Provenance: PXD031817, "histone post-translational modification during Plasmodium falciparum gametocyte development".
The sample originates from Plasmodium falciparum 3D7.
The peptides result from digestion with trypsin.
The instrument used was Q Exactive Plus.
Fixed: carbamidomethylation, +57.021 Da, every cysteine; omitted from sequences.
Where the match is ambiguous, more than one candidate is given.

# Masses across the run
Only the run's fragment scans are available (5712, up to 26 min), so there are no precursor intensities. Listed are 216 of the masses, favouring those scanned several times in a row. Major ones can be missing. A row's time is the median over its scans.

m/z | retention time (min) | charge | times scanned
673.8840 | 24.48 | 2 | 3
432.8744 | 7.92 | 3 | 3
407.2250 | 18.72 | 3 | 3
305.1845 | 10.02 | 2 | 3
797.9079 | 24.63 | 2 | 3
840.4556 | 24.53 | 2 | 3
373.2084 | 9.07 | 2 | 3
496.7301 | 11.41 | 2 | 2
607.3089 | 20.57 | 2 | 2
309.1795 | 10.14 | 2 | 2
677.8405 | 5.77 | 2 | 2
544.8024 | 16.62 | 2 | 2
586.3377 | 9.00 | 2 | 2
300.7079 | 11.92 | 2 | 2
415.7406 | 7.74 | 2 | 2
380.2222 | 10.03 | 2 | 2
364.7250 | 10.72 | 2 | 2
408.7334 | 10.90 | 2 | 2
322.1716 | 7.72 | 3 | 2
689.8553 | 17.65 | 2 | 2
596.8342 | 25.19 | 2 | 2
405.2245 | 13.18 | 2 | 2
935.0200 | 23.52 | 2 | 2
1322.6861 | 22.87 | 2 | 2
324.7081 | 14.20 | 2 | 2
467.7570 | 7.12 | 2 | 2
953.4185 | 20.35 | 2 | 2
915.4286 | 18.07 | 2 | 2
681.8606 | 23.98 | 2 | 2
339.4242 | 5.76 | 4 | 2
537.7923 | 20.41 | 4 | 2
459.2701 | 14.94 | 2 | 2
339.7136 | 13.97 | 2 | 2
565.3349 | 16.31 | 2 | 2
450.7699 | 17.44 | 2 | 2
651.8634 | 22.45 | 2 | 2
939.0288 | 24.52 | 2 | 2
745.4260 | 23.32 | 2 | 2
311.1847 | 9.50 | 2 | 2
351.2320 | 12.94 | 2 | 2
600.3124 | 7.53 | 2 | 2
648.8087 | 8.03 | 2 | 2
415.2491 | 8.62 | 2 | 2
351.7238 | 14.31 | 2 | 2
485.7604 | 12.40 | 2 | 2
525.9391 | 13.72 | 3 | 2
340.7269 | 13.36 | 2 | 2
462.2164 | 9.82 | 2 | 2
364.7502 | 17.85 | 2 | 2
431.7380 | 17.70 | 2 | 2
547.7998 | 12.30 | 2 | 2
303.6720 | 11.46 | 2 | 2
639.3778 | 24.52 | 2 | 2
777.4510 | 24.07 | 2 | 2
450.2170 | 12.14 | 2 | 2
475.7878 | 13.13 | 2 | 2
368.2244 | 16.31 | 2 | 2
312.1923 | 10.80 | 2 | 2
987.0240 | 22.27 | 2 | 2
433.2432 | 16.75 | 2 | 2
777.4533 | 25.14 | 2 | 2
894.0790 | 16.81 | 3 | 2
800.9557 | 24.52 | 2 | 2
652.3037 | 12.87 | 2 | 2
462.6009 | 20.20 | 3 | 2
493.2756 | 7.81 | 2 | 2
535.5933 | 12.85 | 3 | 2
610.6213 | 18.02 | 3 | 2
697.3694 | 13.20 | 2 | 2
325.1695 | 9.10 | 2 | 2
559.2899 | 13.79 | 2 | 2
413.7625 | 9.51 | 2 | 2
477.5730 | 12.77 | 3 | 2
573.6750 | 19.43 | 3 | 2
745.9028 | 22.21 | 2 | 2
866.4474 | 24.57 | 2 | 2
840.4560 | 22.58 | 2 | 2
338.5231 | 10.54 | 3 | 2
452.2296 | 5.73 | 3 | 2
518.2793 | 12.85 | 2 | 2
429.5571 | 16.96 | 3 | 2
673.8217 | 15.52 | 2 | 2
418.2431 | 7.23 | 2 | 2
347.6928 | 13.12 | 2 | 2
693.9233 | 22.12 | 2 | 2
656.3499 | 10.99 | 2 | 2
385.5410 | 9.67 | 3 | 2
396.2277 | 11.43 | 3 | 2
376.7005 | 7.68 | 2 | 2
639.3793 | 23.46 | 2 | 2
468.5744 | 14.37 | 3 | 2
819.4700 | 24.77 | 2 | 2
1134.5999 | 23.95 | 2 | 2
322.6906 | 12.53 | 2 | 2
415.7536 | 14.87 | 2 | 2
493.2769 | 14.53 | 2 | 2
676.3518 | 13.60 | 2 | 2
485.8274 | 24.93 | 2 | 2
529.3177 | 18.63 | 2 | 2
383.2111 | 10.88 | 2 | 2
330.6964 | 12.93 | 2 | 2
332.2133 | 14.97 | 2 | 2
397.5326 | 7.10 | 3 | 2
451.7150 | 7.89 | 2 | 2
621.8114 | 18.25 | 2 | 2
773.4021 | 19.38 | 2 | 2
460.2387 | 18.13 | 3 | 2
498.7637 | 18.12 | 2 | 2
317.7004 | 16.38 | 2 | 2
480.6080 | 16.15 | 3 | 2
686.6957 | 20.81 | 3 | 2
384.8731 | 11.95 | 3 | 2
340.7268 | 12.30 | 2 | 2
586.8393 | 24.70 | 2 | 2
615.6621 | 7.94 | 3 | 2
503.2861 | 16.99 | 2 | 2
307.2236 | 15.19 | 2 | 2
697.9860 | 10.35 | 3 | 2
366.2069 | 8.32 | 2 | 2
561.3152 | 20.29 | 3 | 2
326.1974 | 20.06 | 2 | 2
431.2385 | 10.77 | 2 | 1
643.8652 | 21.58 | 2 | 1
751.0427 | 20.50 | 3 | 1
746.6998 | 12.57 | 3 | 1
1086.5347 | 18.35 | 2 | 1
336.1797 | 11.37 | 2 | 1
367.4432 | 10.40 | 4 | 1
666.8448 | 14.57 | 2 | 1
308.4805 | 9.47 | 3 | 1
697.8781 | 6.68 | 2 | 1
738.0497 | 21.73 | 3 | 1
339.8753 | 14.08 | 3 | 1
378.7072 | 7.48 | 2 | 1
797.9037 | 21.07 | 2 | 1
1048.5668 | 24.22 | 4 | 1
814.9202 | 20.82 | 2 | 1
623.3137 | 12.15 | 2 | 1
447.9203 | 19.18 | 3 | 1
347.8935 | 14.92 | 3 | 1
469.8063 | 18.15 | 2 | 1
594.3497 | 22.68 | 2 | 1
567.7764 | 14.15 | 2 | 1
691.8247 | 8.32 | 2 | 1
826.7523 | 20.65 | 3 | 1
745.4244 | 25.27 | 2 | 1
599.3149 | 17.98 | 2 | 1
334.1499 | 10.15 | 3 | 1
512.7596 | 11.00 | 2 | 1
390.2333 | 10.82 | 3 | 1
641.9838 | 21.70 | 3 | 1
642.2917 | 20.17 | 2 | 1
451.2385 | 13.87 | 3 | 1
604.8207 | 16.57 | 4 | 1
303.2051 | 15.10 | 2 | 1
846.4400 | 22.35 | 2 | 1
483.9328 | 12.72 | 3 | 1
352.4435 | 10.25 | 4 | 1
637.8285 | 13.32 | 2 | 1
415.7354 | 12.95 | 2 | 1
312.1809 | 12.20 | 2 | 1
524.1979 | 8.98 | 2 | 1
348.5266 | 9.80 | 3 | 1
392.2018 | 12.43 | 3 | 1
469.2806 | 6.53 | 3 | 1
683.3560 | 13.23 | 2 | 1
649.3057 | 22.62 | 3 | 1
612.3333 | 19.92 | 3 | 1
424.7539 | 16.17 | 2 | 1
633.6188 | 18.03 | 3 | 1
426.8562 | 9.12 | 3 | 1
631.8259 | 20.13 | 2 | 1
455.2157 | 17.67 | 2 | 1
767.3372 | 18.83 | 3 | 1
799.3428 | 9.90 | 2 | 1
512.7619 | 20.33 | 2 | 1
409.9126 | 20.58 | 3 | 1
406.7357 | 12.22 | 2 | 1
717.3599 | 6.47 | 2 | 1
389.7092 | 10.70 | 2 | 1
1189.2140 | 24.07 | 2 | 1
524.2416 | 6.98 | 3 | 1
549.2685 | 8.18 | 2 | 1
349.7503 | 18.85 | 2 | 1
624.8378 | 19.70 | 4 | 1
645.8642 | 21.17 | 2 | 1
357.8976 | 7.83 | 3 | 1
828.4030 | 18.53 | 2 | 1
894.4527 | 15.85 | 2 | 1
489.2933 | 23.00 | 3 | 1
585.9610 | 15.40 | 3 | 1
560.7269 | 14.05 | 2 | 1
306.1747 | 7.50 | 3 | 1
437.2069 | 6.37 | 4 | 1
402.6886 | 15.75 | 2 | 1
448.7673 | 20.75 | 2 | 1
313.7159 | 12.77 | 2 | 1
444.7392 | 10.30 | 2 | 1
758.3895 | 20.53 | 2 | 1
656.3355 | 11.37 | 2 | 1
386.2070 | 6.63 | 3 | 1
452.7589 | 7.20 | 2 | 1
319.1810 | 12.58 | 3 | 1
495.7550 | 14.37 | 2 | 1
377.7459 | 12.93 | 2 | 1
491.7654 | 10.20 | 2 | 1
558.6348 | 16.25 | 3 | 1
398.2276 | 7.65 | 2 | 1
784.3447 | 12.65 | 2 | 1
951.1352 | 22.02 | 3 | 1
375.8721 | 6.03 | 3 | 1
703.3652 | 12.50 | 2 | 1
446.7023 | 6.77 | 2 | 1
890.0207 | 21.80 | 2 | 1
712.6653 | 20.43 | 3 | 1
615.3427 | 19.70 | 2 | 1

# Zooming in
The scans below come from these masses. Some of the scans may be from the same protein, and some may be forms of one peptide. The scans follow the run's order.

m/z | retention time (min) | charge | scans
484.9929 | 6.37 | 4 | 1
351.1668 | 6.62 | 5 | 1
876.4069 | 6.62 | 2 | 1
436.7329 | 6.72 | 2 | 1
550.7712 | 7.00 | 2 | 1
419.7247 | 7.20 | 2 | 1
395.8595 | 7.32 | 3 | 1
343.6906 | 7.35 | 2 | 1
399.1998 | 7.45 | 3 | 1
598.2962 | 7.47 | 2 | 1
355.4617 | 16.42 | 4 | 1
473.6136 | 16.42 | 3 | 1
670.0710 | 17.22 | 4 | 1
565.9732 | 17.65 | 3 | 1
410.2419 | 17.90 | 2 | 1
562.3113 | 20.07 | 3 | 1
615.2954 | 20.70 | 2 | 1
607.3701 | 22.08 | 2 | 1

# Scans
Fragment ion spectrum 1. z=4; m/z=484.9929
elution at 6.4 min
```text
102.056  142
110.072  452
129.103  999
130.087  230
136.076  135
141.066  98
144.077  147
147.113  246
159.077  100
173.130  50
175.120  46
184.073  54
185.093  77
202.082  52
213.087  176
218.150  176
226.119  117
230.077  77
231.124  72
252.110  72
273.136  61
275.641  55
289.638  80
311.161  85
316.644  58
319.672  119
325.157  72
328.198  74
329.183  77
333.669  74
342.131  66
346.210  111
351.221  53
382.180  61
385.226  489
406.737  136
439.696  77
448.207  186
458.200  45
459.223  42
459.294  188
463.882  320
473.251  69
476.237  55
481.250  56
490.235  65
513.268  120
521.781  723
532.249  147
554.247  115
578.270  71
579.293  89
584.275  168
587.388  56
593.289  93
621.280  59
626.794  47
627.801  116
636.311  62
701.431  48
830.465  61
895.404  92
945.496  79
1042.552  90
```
Ions assigned:
y1	147.113
y2	218.150
y3	346.210
y4	459.294
y5	587.388
y6	701.431
y6^2	351.221
y7	830.465
y8	945.496
y8^2	473.251
y9	1042.552
y9^2	521.781
y10^2	579.293
y11^2	636.311
b4	481.250
b6^2	333.669
b8	895.404
b8^2	448.207
b10^2	554.247
y1-H2O	129.103
y1-NH3	130.087
y3-H2O	328.198
y3-NH3	329.183
y7-H2O^2	406.737
y9-NH3^2	513.268
y11-NH3^2	627.801
b5-NH3	578.270
b5-NH3^2	289.638
b6-NH3^2	325.157
b7-NH3^2	382.180
b8-NH3^2	439.696
int. DP-CO	185.093
int. ND-CO	202.082
int. DP	213.087
int. ND	230.077
int. HN	252.110
int. PDE	342.131
E immonium	102.056
H immonium	110.072
Candidate peptides:
#1 TKHNNANDPDENKIQAK 0.99
From: Ataxin-2 like protein, putative (PF3D7_1435700.1, Q8ILA7)

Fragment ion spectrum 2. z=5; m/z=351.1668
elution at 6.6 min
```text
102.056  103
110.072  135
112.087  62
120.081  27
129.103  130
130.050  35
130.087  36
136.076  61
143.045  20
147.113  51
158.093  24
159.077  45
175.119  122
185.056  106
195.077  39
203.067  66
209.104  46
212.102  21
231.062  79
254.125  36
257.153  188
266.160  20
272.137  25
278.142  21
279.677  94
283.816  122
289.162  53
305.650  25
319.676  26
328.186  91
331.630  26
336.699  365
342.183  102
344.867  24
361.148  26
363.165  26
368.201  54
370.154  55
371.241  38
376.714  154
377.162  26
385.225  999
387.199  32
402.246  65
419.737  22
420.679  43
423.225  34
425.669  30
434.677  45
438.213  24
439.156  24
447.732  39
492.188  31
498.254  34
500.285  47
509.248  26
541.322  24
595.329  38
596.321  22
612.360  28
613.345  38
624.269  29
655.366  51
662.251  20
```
Ions assigned:
y1	175.119
y2	289.162
y3	402.246
y4^2	279.677
y5^2	336.699
y6^2	385.225
y6^3	257.153
b2	231.062
b4	439.156
b6	624.269
b7^2	370.154
b8^2	434.677
b9^2	492.188
y1-NH3	158.093
y2-NH3	272.137
y4-NH3	541.322
y5-NH3	655.366
y5-NH3^2	328.186
y6-NH3^2	376.714
y8-H2O^2	498.254
b7-H2O^2	361.148
b8-H2O^2	425.669
a2	203.067
int. AH	209.104
int. PN	212.102
int. HK	266.160
int. HKGD	438.213
int. PNRLN	595.329
E immonium	102.056
H immonium	110.072
R-NH3 immonium	112.087
Candidate peptides:
#1 DDAHKGDEDPNRLNR 0.99
From: Antigen UB05 (PF3D7_1038000.2, A0A143ZXE4)

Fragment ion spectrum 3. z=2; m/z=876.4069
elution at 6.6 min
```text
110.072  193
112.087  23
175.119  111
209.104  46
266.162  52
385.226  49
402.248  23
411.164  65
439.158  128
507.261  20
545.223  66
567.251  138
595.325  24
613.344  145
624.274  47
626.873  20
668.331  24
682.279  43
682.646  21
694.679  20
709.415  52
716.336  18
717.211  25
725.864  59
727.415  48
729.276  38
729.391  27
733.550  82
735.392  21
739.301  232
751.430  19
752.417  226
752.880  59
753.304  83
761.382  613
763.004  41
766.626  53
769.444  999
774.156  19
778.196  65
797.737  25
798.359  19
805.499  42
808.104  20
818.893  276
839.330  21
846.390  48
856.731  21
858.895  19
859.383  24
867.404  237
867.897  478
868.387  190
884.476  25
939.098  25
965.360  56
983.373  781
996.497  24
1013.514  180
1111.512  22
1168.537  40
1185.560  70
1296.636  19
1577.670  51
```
The same neutral mass as scan 2, at another charge and at about the same time. Recurring here: scan 2's b4, b6, y1 and y3.
Ions assigned:
y1	175.119
y3	402.248
y6	769.444
y7	884.476
y8	1013.514
y8^2	507.261
y10	1185.560
y12^2	725.864
y13^2	761.382
y14^2	818.893
b4	439.158
b5	567.251
b6	624.274
b7	739.301
b9	983.373
y6-NH3	752.417
y9-NH3	1111.512
y10-NH3	1168.537
y11-NH3	1296.636
b9-H2O	965.360
a4	411.164
parent-H2O^2	867.404
parent-NH3^2	867.897
int. AH	209.104
int. HK	266.162
H immonium	110.072
R-NH3 immonium	112.087
Candidate peptides:
#1 DDAHKGDEDPNRLNR 0.99
From: Antigen UB05 (PF3D7_1038000.2, A0A143ZXE4)

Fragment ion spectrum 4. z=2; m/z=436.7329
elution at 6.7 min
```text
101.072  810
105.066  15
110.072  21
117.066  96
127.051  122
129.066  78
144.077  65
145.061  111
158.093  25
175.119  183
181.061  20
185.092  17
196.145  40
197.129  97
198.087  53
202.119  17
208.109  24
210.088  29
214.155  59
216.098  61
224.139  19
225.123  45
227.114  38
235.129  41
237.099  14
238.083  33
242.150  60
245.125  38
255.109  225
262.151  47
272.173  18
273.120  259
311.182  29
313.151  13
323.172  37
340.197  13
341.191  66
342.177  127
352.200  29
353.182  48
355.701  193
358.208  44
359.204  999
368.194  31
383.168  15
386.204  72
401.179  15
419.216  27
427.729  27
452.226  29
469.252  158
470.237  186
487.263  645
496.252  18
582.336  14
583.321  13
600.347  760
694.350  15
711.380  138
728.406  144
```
Ions assigned:
y1	175.119
y2	262.151
y3	359.204
y4	487.263
y5	600.347
y6	728.406
b2	145.061
b3	273.120
b4	386.204
y1-NH3	158.093
y3-H2O	341.191
y3-NH3	342.177
y4-H2O	469.252
y4-NH3	470.237
y4-H2O^2	235.129
y5-H2O	582.336
y5-NH3	583.321
y6-NH3	711.380
y6-H2O^2	355.701
b2-H2O	127.051
b3-H2O	255.109
b4-H2O	368.194
b5-H2O	496.252
a2	117.066
a3	245.125
a4	358.208
parent-H2O^2	427.729
int. PS	185.092
int. SQ-H2O	198.087
int. QI-CO	214.155
int. SQ	216.098
int. QI	242.150
int. QPS	313.151
Q immonium	101.072
Candidate peptides:
#1 GSQIQPSR 0.99
From: Antigen UB05 (PF3D7_1038000.2, A0A143ZXE4)

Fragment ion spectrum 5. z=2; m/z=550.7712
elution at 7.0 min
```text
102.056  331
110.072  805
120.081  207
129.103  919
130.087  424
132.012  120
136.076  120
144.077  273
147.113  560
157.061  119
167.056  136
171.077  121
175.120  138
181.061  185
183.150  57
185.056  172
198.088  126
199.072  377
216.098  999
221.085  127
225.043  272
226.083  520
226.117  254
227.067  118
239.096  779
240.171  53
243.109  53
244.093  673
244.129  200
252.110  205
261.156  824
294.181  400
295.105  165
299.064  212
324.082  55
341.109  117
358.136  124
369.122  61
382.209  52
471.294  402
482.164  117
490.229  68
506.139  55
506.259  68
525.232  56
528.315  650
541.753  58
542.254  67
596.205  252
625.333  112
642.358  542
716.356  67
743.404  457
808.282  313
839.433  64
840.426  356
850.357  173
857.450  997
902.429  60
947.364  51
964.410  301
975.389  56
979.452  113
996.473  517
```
Ions assigned:
y1	147.113
y2	261.156
y4	471.294
y5	528.315
y6	642.358
y7	743.404
y8	857.450
b2	244.093
b3	358.136
y1-H2O	129.103
y1-NH3	130.087
y2-NH3	244.129
y6-NH3	625.333
y8-H2O	839.433
y8-NH3	840.426
b2-H2O	226.083
b2-NH3	227.067
b3-NH3	341.109
a2	216.098
parent-NH3^2	542.254
int. NGPI	382.209
E immonium	102.056
Candidate peptides:
#1 NENTNGPINK 0.99
From: Ataxin-2 like protein, putative (PF3D7_1435700.1, Q8ILA7)

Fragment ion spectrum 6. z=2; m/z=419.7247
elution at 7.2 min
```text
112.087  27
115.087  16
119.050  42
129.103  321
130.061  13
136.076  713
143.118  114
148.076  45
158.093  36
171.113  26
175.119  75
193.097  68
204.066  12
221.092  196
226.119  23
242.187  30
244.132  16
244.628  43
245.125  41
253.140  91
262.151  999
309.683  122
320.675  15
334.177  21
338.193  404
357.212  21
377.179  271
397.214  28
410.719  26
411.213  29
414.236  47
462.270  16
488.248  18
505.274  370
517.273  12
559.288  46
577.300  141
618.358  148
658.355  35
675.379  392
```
Ions assigned:
y1	175.119
y2	262.151
y3	377.179
y4	505.274
y4^2	253.140
y5	618.358
y5^2	309.683
y6	675.379
y6^2	338.193
b2	221.092
b3	334.177
b4	462.270
b5	577.300
y1-NH3	158.093
y2-NH3	245.125
y4-NH3	488.248
y4-H2O^2	244.132
y4-NH3^2	244.628
y6-NH3	658.355
b5-H2O	559.288
a2	193.097
parent-H2O^2	410.719
parent-NH3^2	411.213
int. GL-CO	143.118
int. GL	171.113
int. LK	242.187
int. LKD	357.212
int. GLKD	414.236
R-NH3 immonium	112.087
Y immonium	136.076
Candidate peptides:
#1 YGLKDSR 0.99
From: Antigen UB05 (PF3D7_1038000.2, A0A143ZXE4)

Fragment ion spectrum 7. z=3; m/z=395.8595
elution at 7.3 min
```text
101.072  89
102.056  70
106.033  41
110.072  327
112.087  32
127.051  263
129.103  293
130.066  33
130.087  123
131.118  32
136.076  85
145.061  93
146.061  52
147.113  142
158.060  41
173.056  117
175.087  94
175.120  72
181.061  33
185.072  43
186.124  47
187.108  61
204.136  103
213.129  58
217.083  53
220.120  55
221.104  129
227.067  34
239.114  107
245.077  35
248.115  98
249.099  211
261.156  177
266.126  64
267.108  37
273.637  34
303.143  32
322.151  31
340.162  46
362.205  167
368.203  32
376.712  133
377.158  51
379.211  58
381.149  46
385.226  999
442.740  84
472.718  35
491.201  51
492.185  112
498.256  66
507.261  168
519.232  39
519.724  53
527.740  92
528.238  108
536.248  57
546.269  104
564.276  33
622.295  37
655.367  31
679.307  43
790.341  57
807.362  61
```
Compared with scan 3, this peptide measures about 566.24 Da lighter. The peaks in common include scan 3's y1 and y8^2. Shifted by that mass, divided by the ion's charge: that scan's b7 to 173.056 (b2 here), y12^2 to 442.740 (y7^2 here).
Ions assigned:
y1	175.120
y6^2	385.226
y7^2	442.740
y8^2	507.261
b2	173.056
y5-NH3	655.367
y6-NH3^2	376.712
y8-H2O^2	498.256
a2	145.061
int. PNR	368.203
E immonium	102.056
R-NH3 immonium	112.087
Candidate peptides:
#1 GDEDPNRLNR 0.90
From: Antigen UB05 (PF3D7_1038000.2, A0A143ZXE4)

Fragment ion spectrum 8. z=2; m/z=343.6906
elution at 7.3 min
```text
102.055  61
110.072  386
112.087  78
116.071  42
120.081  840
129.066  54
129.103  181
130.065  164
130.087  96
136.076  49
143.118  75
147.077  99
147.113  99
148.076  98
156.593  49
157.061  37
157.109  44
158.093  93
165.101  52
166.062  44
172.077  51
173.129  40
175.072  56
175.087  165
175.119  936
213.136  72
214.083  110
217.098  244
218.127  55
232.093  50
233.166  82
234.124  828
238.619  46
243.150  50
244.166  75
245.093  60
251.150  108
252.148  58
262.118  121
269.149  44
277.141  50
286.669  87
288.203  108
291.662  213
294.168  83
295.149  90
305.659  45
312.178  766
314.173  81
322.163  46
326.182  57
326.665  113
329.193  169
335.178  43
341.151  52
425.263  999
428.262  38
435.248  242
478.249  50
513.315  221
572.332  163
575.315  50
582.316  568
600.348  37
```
Ions assigned: none made
Candidate peptides: unknown

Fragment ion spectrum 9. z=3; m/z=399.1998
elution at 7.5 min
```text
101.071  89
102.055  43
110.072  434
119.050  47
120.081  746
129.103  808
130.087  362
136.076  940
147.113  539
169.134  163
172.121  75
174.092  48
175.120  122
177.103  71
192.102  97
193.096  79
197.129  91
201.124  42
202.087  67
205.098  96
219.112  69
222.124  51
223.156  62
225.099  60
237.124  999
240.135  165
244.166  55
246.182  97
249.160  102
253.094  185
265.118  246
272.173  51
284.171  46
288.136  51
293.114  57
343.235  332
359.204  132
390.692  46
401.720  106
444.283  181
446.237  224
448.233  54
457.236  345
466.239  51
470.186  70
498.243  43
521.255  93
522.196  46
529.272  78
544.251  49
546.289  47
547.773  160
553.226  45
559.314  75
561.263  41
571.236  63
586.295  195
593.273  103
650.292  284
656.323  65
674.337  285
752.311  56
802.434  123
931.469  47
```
Ions assigned:
y1	147.113
y2	246.182
y3	343.235
y3^2	172.121
y4	444.283
y5	559.314
y6	674.337
y7	802.434
y7^2	401.720
y8	931.469
y8^2	466.239
y9^2	547.773
b2	265.118
b6	752.311
y1-H2O	129.103
y1-NH3	130.087
y6-H2O	656.323
y8-H2O^2	457.236
a2	237.124
int. PV-CO	169.134
int. PV	197.129
int. YE	293.114
E immonium	102.055
Y immonium	136.076
Candidate peptides:
#1 TYEKDDTPVK 0.99
From: Plasmepsin III (PMIII, Q8IM15)

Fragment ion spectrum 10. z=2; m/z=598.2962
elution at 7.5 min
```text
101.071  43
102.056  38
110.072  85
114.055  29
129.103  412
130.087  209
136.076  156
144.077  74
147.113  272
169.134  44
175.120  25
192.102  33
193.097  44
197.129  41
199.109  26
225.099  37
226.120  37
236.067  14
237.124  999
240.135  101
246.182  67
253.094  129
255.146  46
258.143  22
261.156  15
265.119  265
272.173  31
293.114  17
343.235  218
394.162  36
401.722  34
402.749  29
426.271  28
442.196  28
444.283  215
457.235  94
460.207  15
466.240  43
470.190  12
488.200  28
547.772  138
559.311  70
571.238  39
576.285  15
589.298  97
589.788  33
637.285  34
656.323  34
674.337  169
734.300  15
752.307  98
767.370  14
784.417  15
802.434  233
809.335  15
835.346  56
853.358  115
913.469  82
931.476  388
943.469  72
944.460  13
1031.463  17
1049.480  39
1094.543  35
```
The same neutral mass as scan 9, at another charge and at about the same time. The peaks in common include scan 9's y4, y5, y6, y7, y7^2, y8, y8^2 and y9^2.
Ions assigned:
y1	147.113
y2	246.182
y3	343.235
y4	444.283
y5	559.311
y6	674.337
y7	802.434
y7^2	401.722
y8	931.476
y8^2	466.240
y9	1094.543
y9^2	547.772
b2	265.119
b3	394.162
b5	637.285
b6	752.307
b7	853.358
b9	1049.480
y1-H2O	129.103
y1-NH3	130.087
y4-H2O	426.271
y6-H2O	656.323
y7-H2O	784.417
y8-H2O	913.469
y8-H2O^2	457.235
b6-H2O	734.300
b7-H2O	835.346
b9-H2O	1031.463
a2	237.124
parent-NH3^2	589.788
int. PV-CO	169.134
int. PV	197.129
int. TP	199.109
int. EK-H2O	240.135
int. EK	258.143
int. YE	293.114
int. KDDT	460.207
int. EKDD	488.200
E immonium	102.056
Y immonium	136.076
Candidate peptides:
#1 TYEKDDTPVK 0.99
From: Plasmepsin III (PMIII, Q8IM15)

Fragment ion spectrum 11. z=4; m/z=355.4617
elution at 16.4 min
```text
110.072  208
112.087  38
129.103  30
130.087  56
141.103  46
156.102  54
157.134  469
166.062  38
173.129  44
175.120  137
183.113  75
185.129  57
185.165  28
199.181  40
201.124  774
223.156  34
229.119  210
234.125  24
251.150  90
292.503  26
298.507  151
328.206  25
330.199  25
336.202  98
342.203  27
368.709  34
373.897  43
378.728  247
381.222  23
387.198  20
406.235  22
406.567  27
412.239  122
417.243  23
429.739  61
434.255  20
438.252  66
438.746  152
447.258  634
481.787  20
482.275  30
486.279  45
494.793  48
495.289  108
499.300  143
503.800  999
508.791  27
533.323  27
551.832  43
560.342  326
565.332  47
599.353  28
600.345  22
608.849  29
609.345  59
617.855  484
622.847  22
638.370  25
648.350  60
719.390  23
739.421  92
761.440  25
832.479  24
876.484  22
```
Ions assigned:
y1	175.120
y4	499.300
y5^2	328.206
y6^2	378.728
y7^2	447.258
y7^3	298.507
y8^2	503.800
y8^3	336.202
y9^2	560.342
y9^3	373.897
y10^2	617.855
y10^3	412.239
b2	185.129
y4-NH3	482.275
y5-NH3	638.370
y6-NH3	739.421
y7-NH3	876.484
y7-H2O^2	438.252
y7-NH3^2	438.746
y8-H2O^2	494.793
y8-NH3^2	495.289
y9-NH3^2	551.832
y10-H2O^2	608.849
y10-NH3^2	609.345
a2	157.134
int. LD-CO	201.124
int. LH-CO	223.156
int. LD	229.119
int. LH	251.150
int. LDI	342.203
H immonium	110.072
R-NH3 immonium	112.087
Candidate peptides:
#1 ALDILHTRPLNR 0.99
From: L-lactate dehydrogenase (PF3D7_1325200, Q8IE66)

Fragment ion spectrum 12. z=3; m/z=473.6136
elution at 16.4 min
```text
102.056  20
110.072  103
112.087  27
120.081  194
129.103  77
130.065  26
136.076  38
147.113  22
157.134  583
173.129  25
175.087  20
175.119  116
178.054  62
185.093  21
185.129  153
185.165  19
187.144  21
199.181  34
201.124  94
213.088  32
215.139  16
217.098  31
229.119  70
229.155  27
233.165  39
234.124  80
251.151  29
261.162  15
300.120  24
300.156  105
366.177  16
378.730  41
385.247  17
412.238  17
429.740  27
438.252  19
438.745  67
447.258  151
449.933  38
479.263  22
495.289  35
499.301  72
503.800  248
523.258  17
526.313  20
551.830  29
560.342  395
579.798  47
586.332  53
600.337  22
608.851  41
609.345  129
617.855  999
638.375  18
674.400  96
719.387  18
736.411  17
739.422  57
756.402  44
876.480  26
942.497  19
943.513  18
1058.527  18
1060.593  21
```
Same neutral mass as scan 11, at another charge and at about the same time. The peaks in common include that scan's y1, y4, y6^2, y7^2, y8^2, y9^2, y10^2 and y10^3.
Ions assigned:
y1	175.119
y4	499.301
y6^2	378.730
y7^2	447.258
y8^2	503.800
y9^2	560.342
y10^2	617.855
y10^3	412.238
y11^2	674.400
y11^3	449.933
b2	185.129
b3	300.156
y5-NH3	638.375
y6-NH3	739.422
y7-NH3	876.480
y7-H2O^2	438.252
y7-NH3^2	438.745
y8-NH3^2	495.289
y9-NH3^2	551.830
y10-H2O^2	608.851
y10-NH3^2	609.345
a2	157.134
int. LD-CO	201.124
int. LD	229.119
int. LH	251.151
int. DILH	479.263
H immonium	110.072
R-NH3 immonium	112.087
Candidate peptides:
#1 ALDILHTRPLNR 0.99
From: L-lactate dehydrogenase (PF3D7_1325200, Q8IE66)

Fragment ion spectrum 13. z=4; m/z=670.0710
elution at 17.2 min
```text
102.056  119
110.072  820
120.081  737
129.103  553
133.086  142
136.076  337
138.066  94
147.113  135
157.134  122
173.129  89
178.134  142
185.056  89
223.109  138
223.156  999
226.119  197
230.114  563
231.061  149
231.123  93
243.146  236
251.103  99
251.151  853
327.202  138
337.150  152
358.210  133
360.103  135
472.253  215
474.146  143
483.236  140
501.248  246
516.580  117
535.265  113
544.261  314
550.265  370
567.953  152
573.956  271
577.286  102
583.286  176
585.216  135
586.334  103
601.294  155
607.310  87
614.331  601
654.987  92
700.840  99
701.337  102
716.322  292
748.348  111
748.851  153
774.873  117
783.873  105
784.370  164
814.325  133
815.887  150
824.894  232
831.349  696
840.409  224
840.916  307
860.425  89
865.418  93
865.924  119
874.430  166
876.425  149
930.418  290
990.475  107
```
Ions assigned:
y2	230.114
y3	358.210
y4	472.253
y5	601.294
y6	716.322
y7	831.349
y8	930.418
b2	251.151
b4	501.248
b5	614.331
b7	876.425
b8	990.475
b12^3	516.580
b13^2	824.894
b13^3	550.265
b14^2	874.430
b14^3	583.286
y7-NH3	814.325
b4-H2O	483.236
b11-H2O^2	700.840
b11-NH3^2	701.337
b13-H2O^2	815.887
b14-H2O^2	865.418
a2	223.156
a5	586.334
int. SY-CO	223.109
int. DD	231.061
int. NK	243.146
int. SY	251.103
int. DDE	360.103
int. DDEN	474.146
E immonium	102.056
H immonium	110.072
F immonium	120.081
Y immonium	136.076
b14-H2O^2 iso1	865.924
Candidate peptides:
#1 HISYLFDNYKHETVVDDENKPN 0.99
From: L-lactate dehydrogenase (PF3D7_1325200, Q8IE66)

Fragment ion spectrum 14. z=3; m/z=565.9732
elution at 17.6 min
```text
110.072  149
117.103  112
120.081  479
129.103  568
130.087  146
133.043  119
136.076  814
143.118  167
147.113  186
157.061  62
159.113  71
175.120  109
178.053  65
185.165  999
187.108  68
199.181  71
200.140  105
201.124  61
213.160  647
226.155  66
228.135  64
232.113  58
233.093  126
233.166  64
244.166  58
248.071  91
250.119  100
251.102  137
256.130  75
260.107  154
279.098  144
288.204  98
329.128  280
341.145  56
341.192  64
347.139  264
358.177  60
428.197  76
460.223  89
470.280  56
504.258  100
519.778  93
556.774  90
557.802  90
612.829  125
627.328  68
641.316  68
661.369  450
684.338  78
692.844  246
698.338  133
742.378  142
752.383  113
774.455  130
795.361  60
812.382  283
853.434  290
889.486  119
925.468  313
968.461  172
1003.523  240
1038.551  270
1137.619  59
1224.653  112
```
Ions assigned:
y1	147.113
y3	341.192
y4	504.258
y5	641.316
y6	698.338
y7	812.382
y8	925.468
y9	1038.551
y9^2	519.778
y10	1137.619
y11	1224.653
y11^2	612.829
y12^2	692.844
y13^2	742.378
b2	213.160
y1-H2O	129.103
y1-NH3	130.087
y7-NH3	795.361
y12-NH3^2	684.338
a2	185.165
int. SV-CO	159.113
int. SV	187.108
int. LN-CO	200.140
int. LN	228.135
int. VC-CO	232.113
int. CS	248.071
int. VC	260.107
int. VCS-H2O	329.128
int. VCS	347.139
int. LVCS	460.223
H immonium	110.072
C(cam) immonium	133.043
Y immonium	136.076
Candidate peptides:
#1 VLVCSVLLNGHYGHK 0.99
From: L-lactate dehydrogenase (PF3D7_1325200, Q8IE66)

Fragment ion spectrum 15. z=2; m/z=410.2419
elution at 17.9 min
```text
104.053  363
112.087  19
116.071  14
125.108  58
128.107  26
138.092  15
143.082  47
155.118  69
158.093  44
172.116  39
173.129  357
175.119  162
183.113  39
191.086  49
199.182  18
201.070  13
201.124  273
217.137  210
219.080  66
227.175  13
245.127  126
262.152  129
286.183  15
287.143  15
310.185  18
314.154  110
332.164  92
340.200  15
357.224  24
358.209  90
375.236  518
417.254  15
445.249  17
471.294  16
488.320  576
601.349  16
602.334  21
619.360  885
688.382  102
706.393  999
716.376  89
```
Ions assigned:
y1	175.119
y2	262.152
y3	375.236
y4	488.320
y5	619.360
y5^2	310.185
y6	706.393
b2	201.124
b3	332.164
b4	445.249
y1-NH3	158.093
y2-NH3	245.127
y3-H2O	357.224
y3-NH3	358.209
y4-NH3	471.294
y5-H2O	601.349
y5-NH3	602.334
y6-H2O	688.382
b2-H2O	183.113
b3-H2O	314.154
a2	173.129
a4	417.254
int. SM-CO	191.086
int. IL-CO	199.182
int. SM-H2O	201.070
int. SM	219.080
int. IL	227.175
M immonium	104.053
R-NH3 immonium	112.087
Candidate peptides:
#1 LSMILSR 0.99
From: Antigen UB05 (PF3D7_1038000.2, A0A143ZXE4)

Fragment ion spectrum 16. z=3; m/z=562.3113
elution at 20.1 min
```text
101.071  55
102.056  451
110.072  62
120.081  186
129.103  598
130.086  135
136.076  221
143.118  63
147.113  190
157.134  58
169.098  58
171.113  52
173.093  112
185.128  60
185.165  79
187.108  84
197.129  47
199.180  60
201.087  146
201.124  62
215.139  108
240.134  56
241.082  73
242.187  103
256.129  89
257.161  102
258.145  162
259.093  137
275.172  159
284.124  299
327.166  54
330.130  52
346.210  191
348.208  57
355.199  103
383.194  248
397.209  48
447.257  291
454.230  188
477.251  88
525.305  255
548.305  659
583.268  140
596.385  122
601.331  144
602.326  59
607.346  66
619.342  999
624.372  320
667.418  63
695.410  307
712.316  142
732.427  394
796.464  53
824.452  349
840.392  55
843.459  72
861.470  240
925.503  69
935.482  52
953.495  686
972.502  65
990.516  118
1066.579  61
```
Ions assigned:
y1	147.113
y2	275.172
y3	346.210
y4	447.257
y5	548.305
y6	619.342
y7	732.427
y8	861.470
y9	990.516
b2	242.187
b5	525.305
b6	624.372
b7	695.410
b7^2	348.208
b8	824.452
b9	953.495
b9^2	477.251
b10	1066.579
y1-H2O	129.103
y1-NH3	130.086
y2-H2O	257.161
y2-NH3	258.145
y6-H2O	601.331
y8-H2O	843.459
y9-H2O	972.502
b4-NH3^2	197.129
b6-NH3	607.346
b9-H2O	935.482
a7	667.418
a9	925.503
int. VA-CO	143.118
int. LA-CO	157.134
int. PA	169.098
int. VA	171.113
int. AT	173.093
int. LA	185.128
int. AE	201.087
int. EE-H2O	241.082
int. EE	259.093
int. PAD	284.124
int. AEE	330.130
int. PADV	383.194
int. LPAD	397.209
int. PADVA	454.230
Q immonium	101.071
E immonium	102.056
Candidate peptides:
#1 KLPADVAEELATTAQK 0.99
From: Fructose-bisphosphate aldolase (FBPA, Q7KQL9)

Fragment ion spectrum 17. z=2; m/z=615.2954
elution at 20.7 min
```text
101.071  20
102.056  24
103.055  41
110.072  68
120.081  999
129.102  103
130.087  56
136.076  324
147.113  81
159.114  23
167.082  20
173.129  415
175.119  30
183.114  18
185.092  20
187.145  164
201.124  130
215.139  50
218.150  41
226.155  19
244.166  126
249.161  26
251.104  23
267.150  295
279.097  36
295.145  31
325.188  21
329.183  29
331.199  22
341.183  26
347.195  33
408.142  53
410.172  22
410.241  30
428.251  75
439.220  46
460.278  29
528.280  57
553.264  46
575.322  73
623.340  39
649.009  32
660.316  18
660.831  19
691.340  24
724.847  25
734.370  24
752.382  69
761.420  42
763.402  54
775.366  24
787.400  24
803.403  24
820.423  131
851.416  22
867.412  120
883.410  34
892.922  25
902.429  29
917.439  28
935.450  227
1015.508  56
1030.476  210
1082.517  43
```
Ions assigned:
y1	147.113
y3	439.220
y4	553.264
y6	763.402
y7	820.423
y8	935.450
y9	1082.517
b2	295.145
b3	410.172
y1-H2O	129.102
y1-NH3	130.087
y7-NH3	803.403
y8-H2O	917.439
a2	267.150
int. PLN	325.188
E immonium	102.056
F immonium	120.081
Y immonium	136.076
Candidate peptides:
#1 FFDGPLNYEK 0.99
From: Plasmepsin III (PMIII, Q8IM15)

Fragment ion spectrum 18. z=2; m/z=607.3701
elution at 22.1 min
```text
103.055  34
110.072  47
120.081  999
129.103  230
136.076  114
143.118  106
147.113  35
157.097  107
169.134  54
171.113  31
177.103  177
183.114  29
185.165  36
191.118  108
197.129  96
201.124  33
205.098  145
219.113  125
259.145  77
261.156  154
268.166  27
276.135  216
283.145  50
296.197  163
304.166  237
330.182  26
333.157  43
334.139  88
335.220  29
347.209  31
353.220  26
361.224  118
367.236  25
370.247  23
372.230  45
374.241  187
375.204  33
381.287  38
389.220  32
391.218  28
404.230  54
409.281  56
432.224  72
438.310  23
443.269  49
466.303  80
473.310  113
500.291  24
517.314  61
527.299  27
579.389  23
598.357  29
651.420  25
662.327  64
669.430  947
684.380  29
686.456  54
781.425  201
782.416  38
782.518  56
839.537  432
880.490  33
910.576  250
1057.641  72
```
Ions assigned:
y1	147.113
y3	261.156
y4	374.241
y5	473.310
y7	669.430
y7^2	335.220
y8	782.518
y9	839.537
y10	910.576
y11	1057.641
b2	157.097
b3	304.166
b4	375.204
b5	432.224
b6-H2O	527.299
a2	129.103
a4	347.209
a5	404.230
int. GI-CO	143.118
int. PV-CO	169.134
int. GI	171.113
int. FA-CO	191.118
int. PV	197.129
int. FA	219.113
int. GIP	268.166
int. FAG	276.135
int. PVV	296.197
int. GIPV	367.236
int. FAGI	389.220
int. IPVV	409.281
int. PVVIG	466.303
F immonium	120.081
Candidate peptides:
#1 GVFAGIPVVIGGK 0.99
From: L-lactate dehydrogenase (PF3D7_1325200, Q8IE66)

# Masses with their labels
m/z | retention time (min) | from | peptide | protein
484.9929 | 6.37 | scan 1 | TKHNNANDPDENKIQAK | Ataxin-2 like protein, putative (Q8ILA7)
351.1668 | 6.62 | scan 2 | DDAHKGDEDPNRLNR | Antigen UB05 (A0A143ZXE4)
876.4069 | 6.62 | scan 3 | DDAHKGDEDPNRLNR | Antigen UB05 (A0A143ZXE4)
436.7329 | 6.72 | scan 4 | GSQIQPSR | Antigen UB05 (A0A143ZXE4)
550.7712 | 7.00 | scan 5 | NENTNGPINK | Ataxin-2 like protein, putative (Q8ILA7)
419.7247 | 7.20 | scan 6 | YGLKDSR | Antigen UB05 (A0A143ZXE4)
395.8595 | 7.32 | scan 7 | GDEDPNRLNR | Antigen UB05 (A0A143ZXE4)
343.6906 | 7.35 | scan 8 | no label | -
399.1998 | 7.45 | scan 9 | TYEKDDTPVK | PMIII
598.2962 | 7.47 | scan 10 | TYEKDDTPVK | PMIII
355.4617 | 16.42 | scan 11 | ALDILHTRPLNR | L-lactate dehydrogenase (Q8IE66)
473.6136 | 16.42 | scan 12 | ALDILHTRPLNR | L-lactate dehydrogenase (Q8IE66)
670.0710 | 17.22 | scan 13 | HISYLFDNYKHETVVDDENKPN | L-lactate dehydrogenase (Q8IE66)
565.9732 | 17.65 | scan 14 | VLVCSVLLNGHYGHK | L-lactate dehydrogenase (Q8IE66)
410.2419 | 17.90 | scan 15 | LSMILSR | Antigen UB05 (A0A143ZXE4)
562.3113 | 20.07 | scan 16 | KLPADVAEELATTAQK | FBPA
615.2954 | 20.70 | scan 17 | FFDGPLNYEK | PMIII
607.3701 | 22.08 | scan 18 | GVFAGIPVVIGGK | L-lactate dehydrogenase (Q8IE66)

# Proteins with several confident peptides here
- Scans 1 and 5: 2 peptides of Ataxin-2 like protein, putative (PF3D7_1435700.1, Q8ILA7). These scans cover residues 77-86 and 431-447 of its 908 residues.
- Scans 2, 3, 4, 6, 7 and 15: 5 peptides of Antigen UB05 (PF3D7_1038000.2, A0A143ZXE4). These scans cover residues 2-9, 48-54, 90-96 and 102-116 of its 120 residues.
- Scans 9, 10 and 17: 2 peptides of Plasmepsin III (PMIII, Q8IM15). These scans cover residues 188-197 and 300-309 of its 451 residues.
- Scans 11, 12, 13, 14 and 18: 4 peptides of L-lactate dehydrogenase (PF3D7_1325200, Q8IE66). These scans cover residues 47-58, 262-289 and 313-334 of its 334 residues.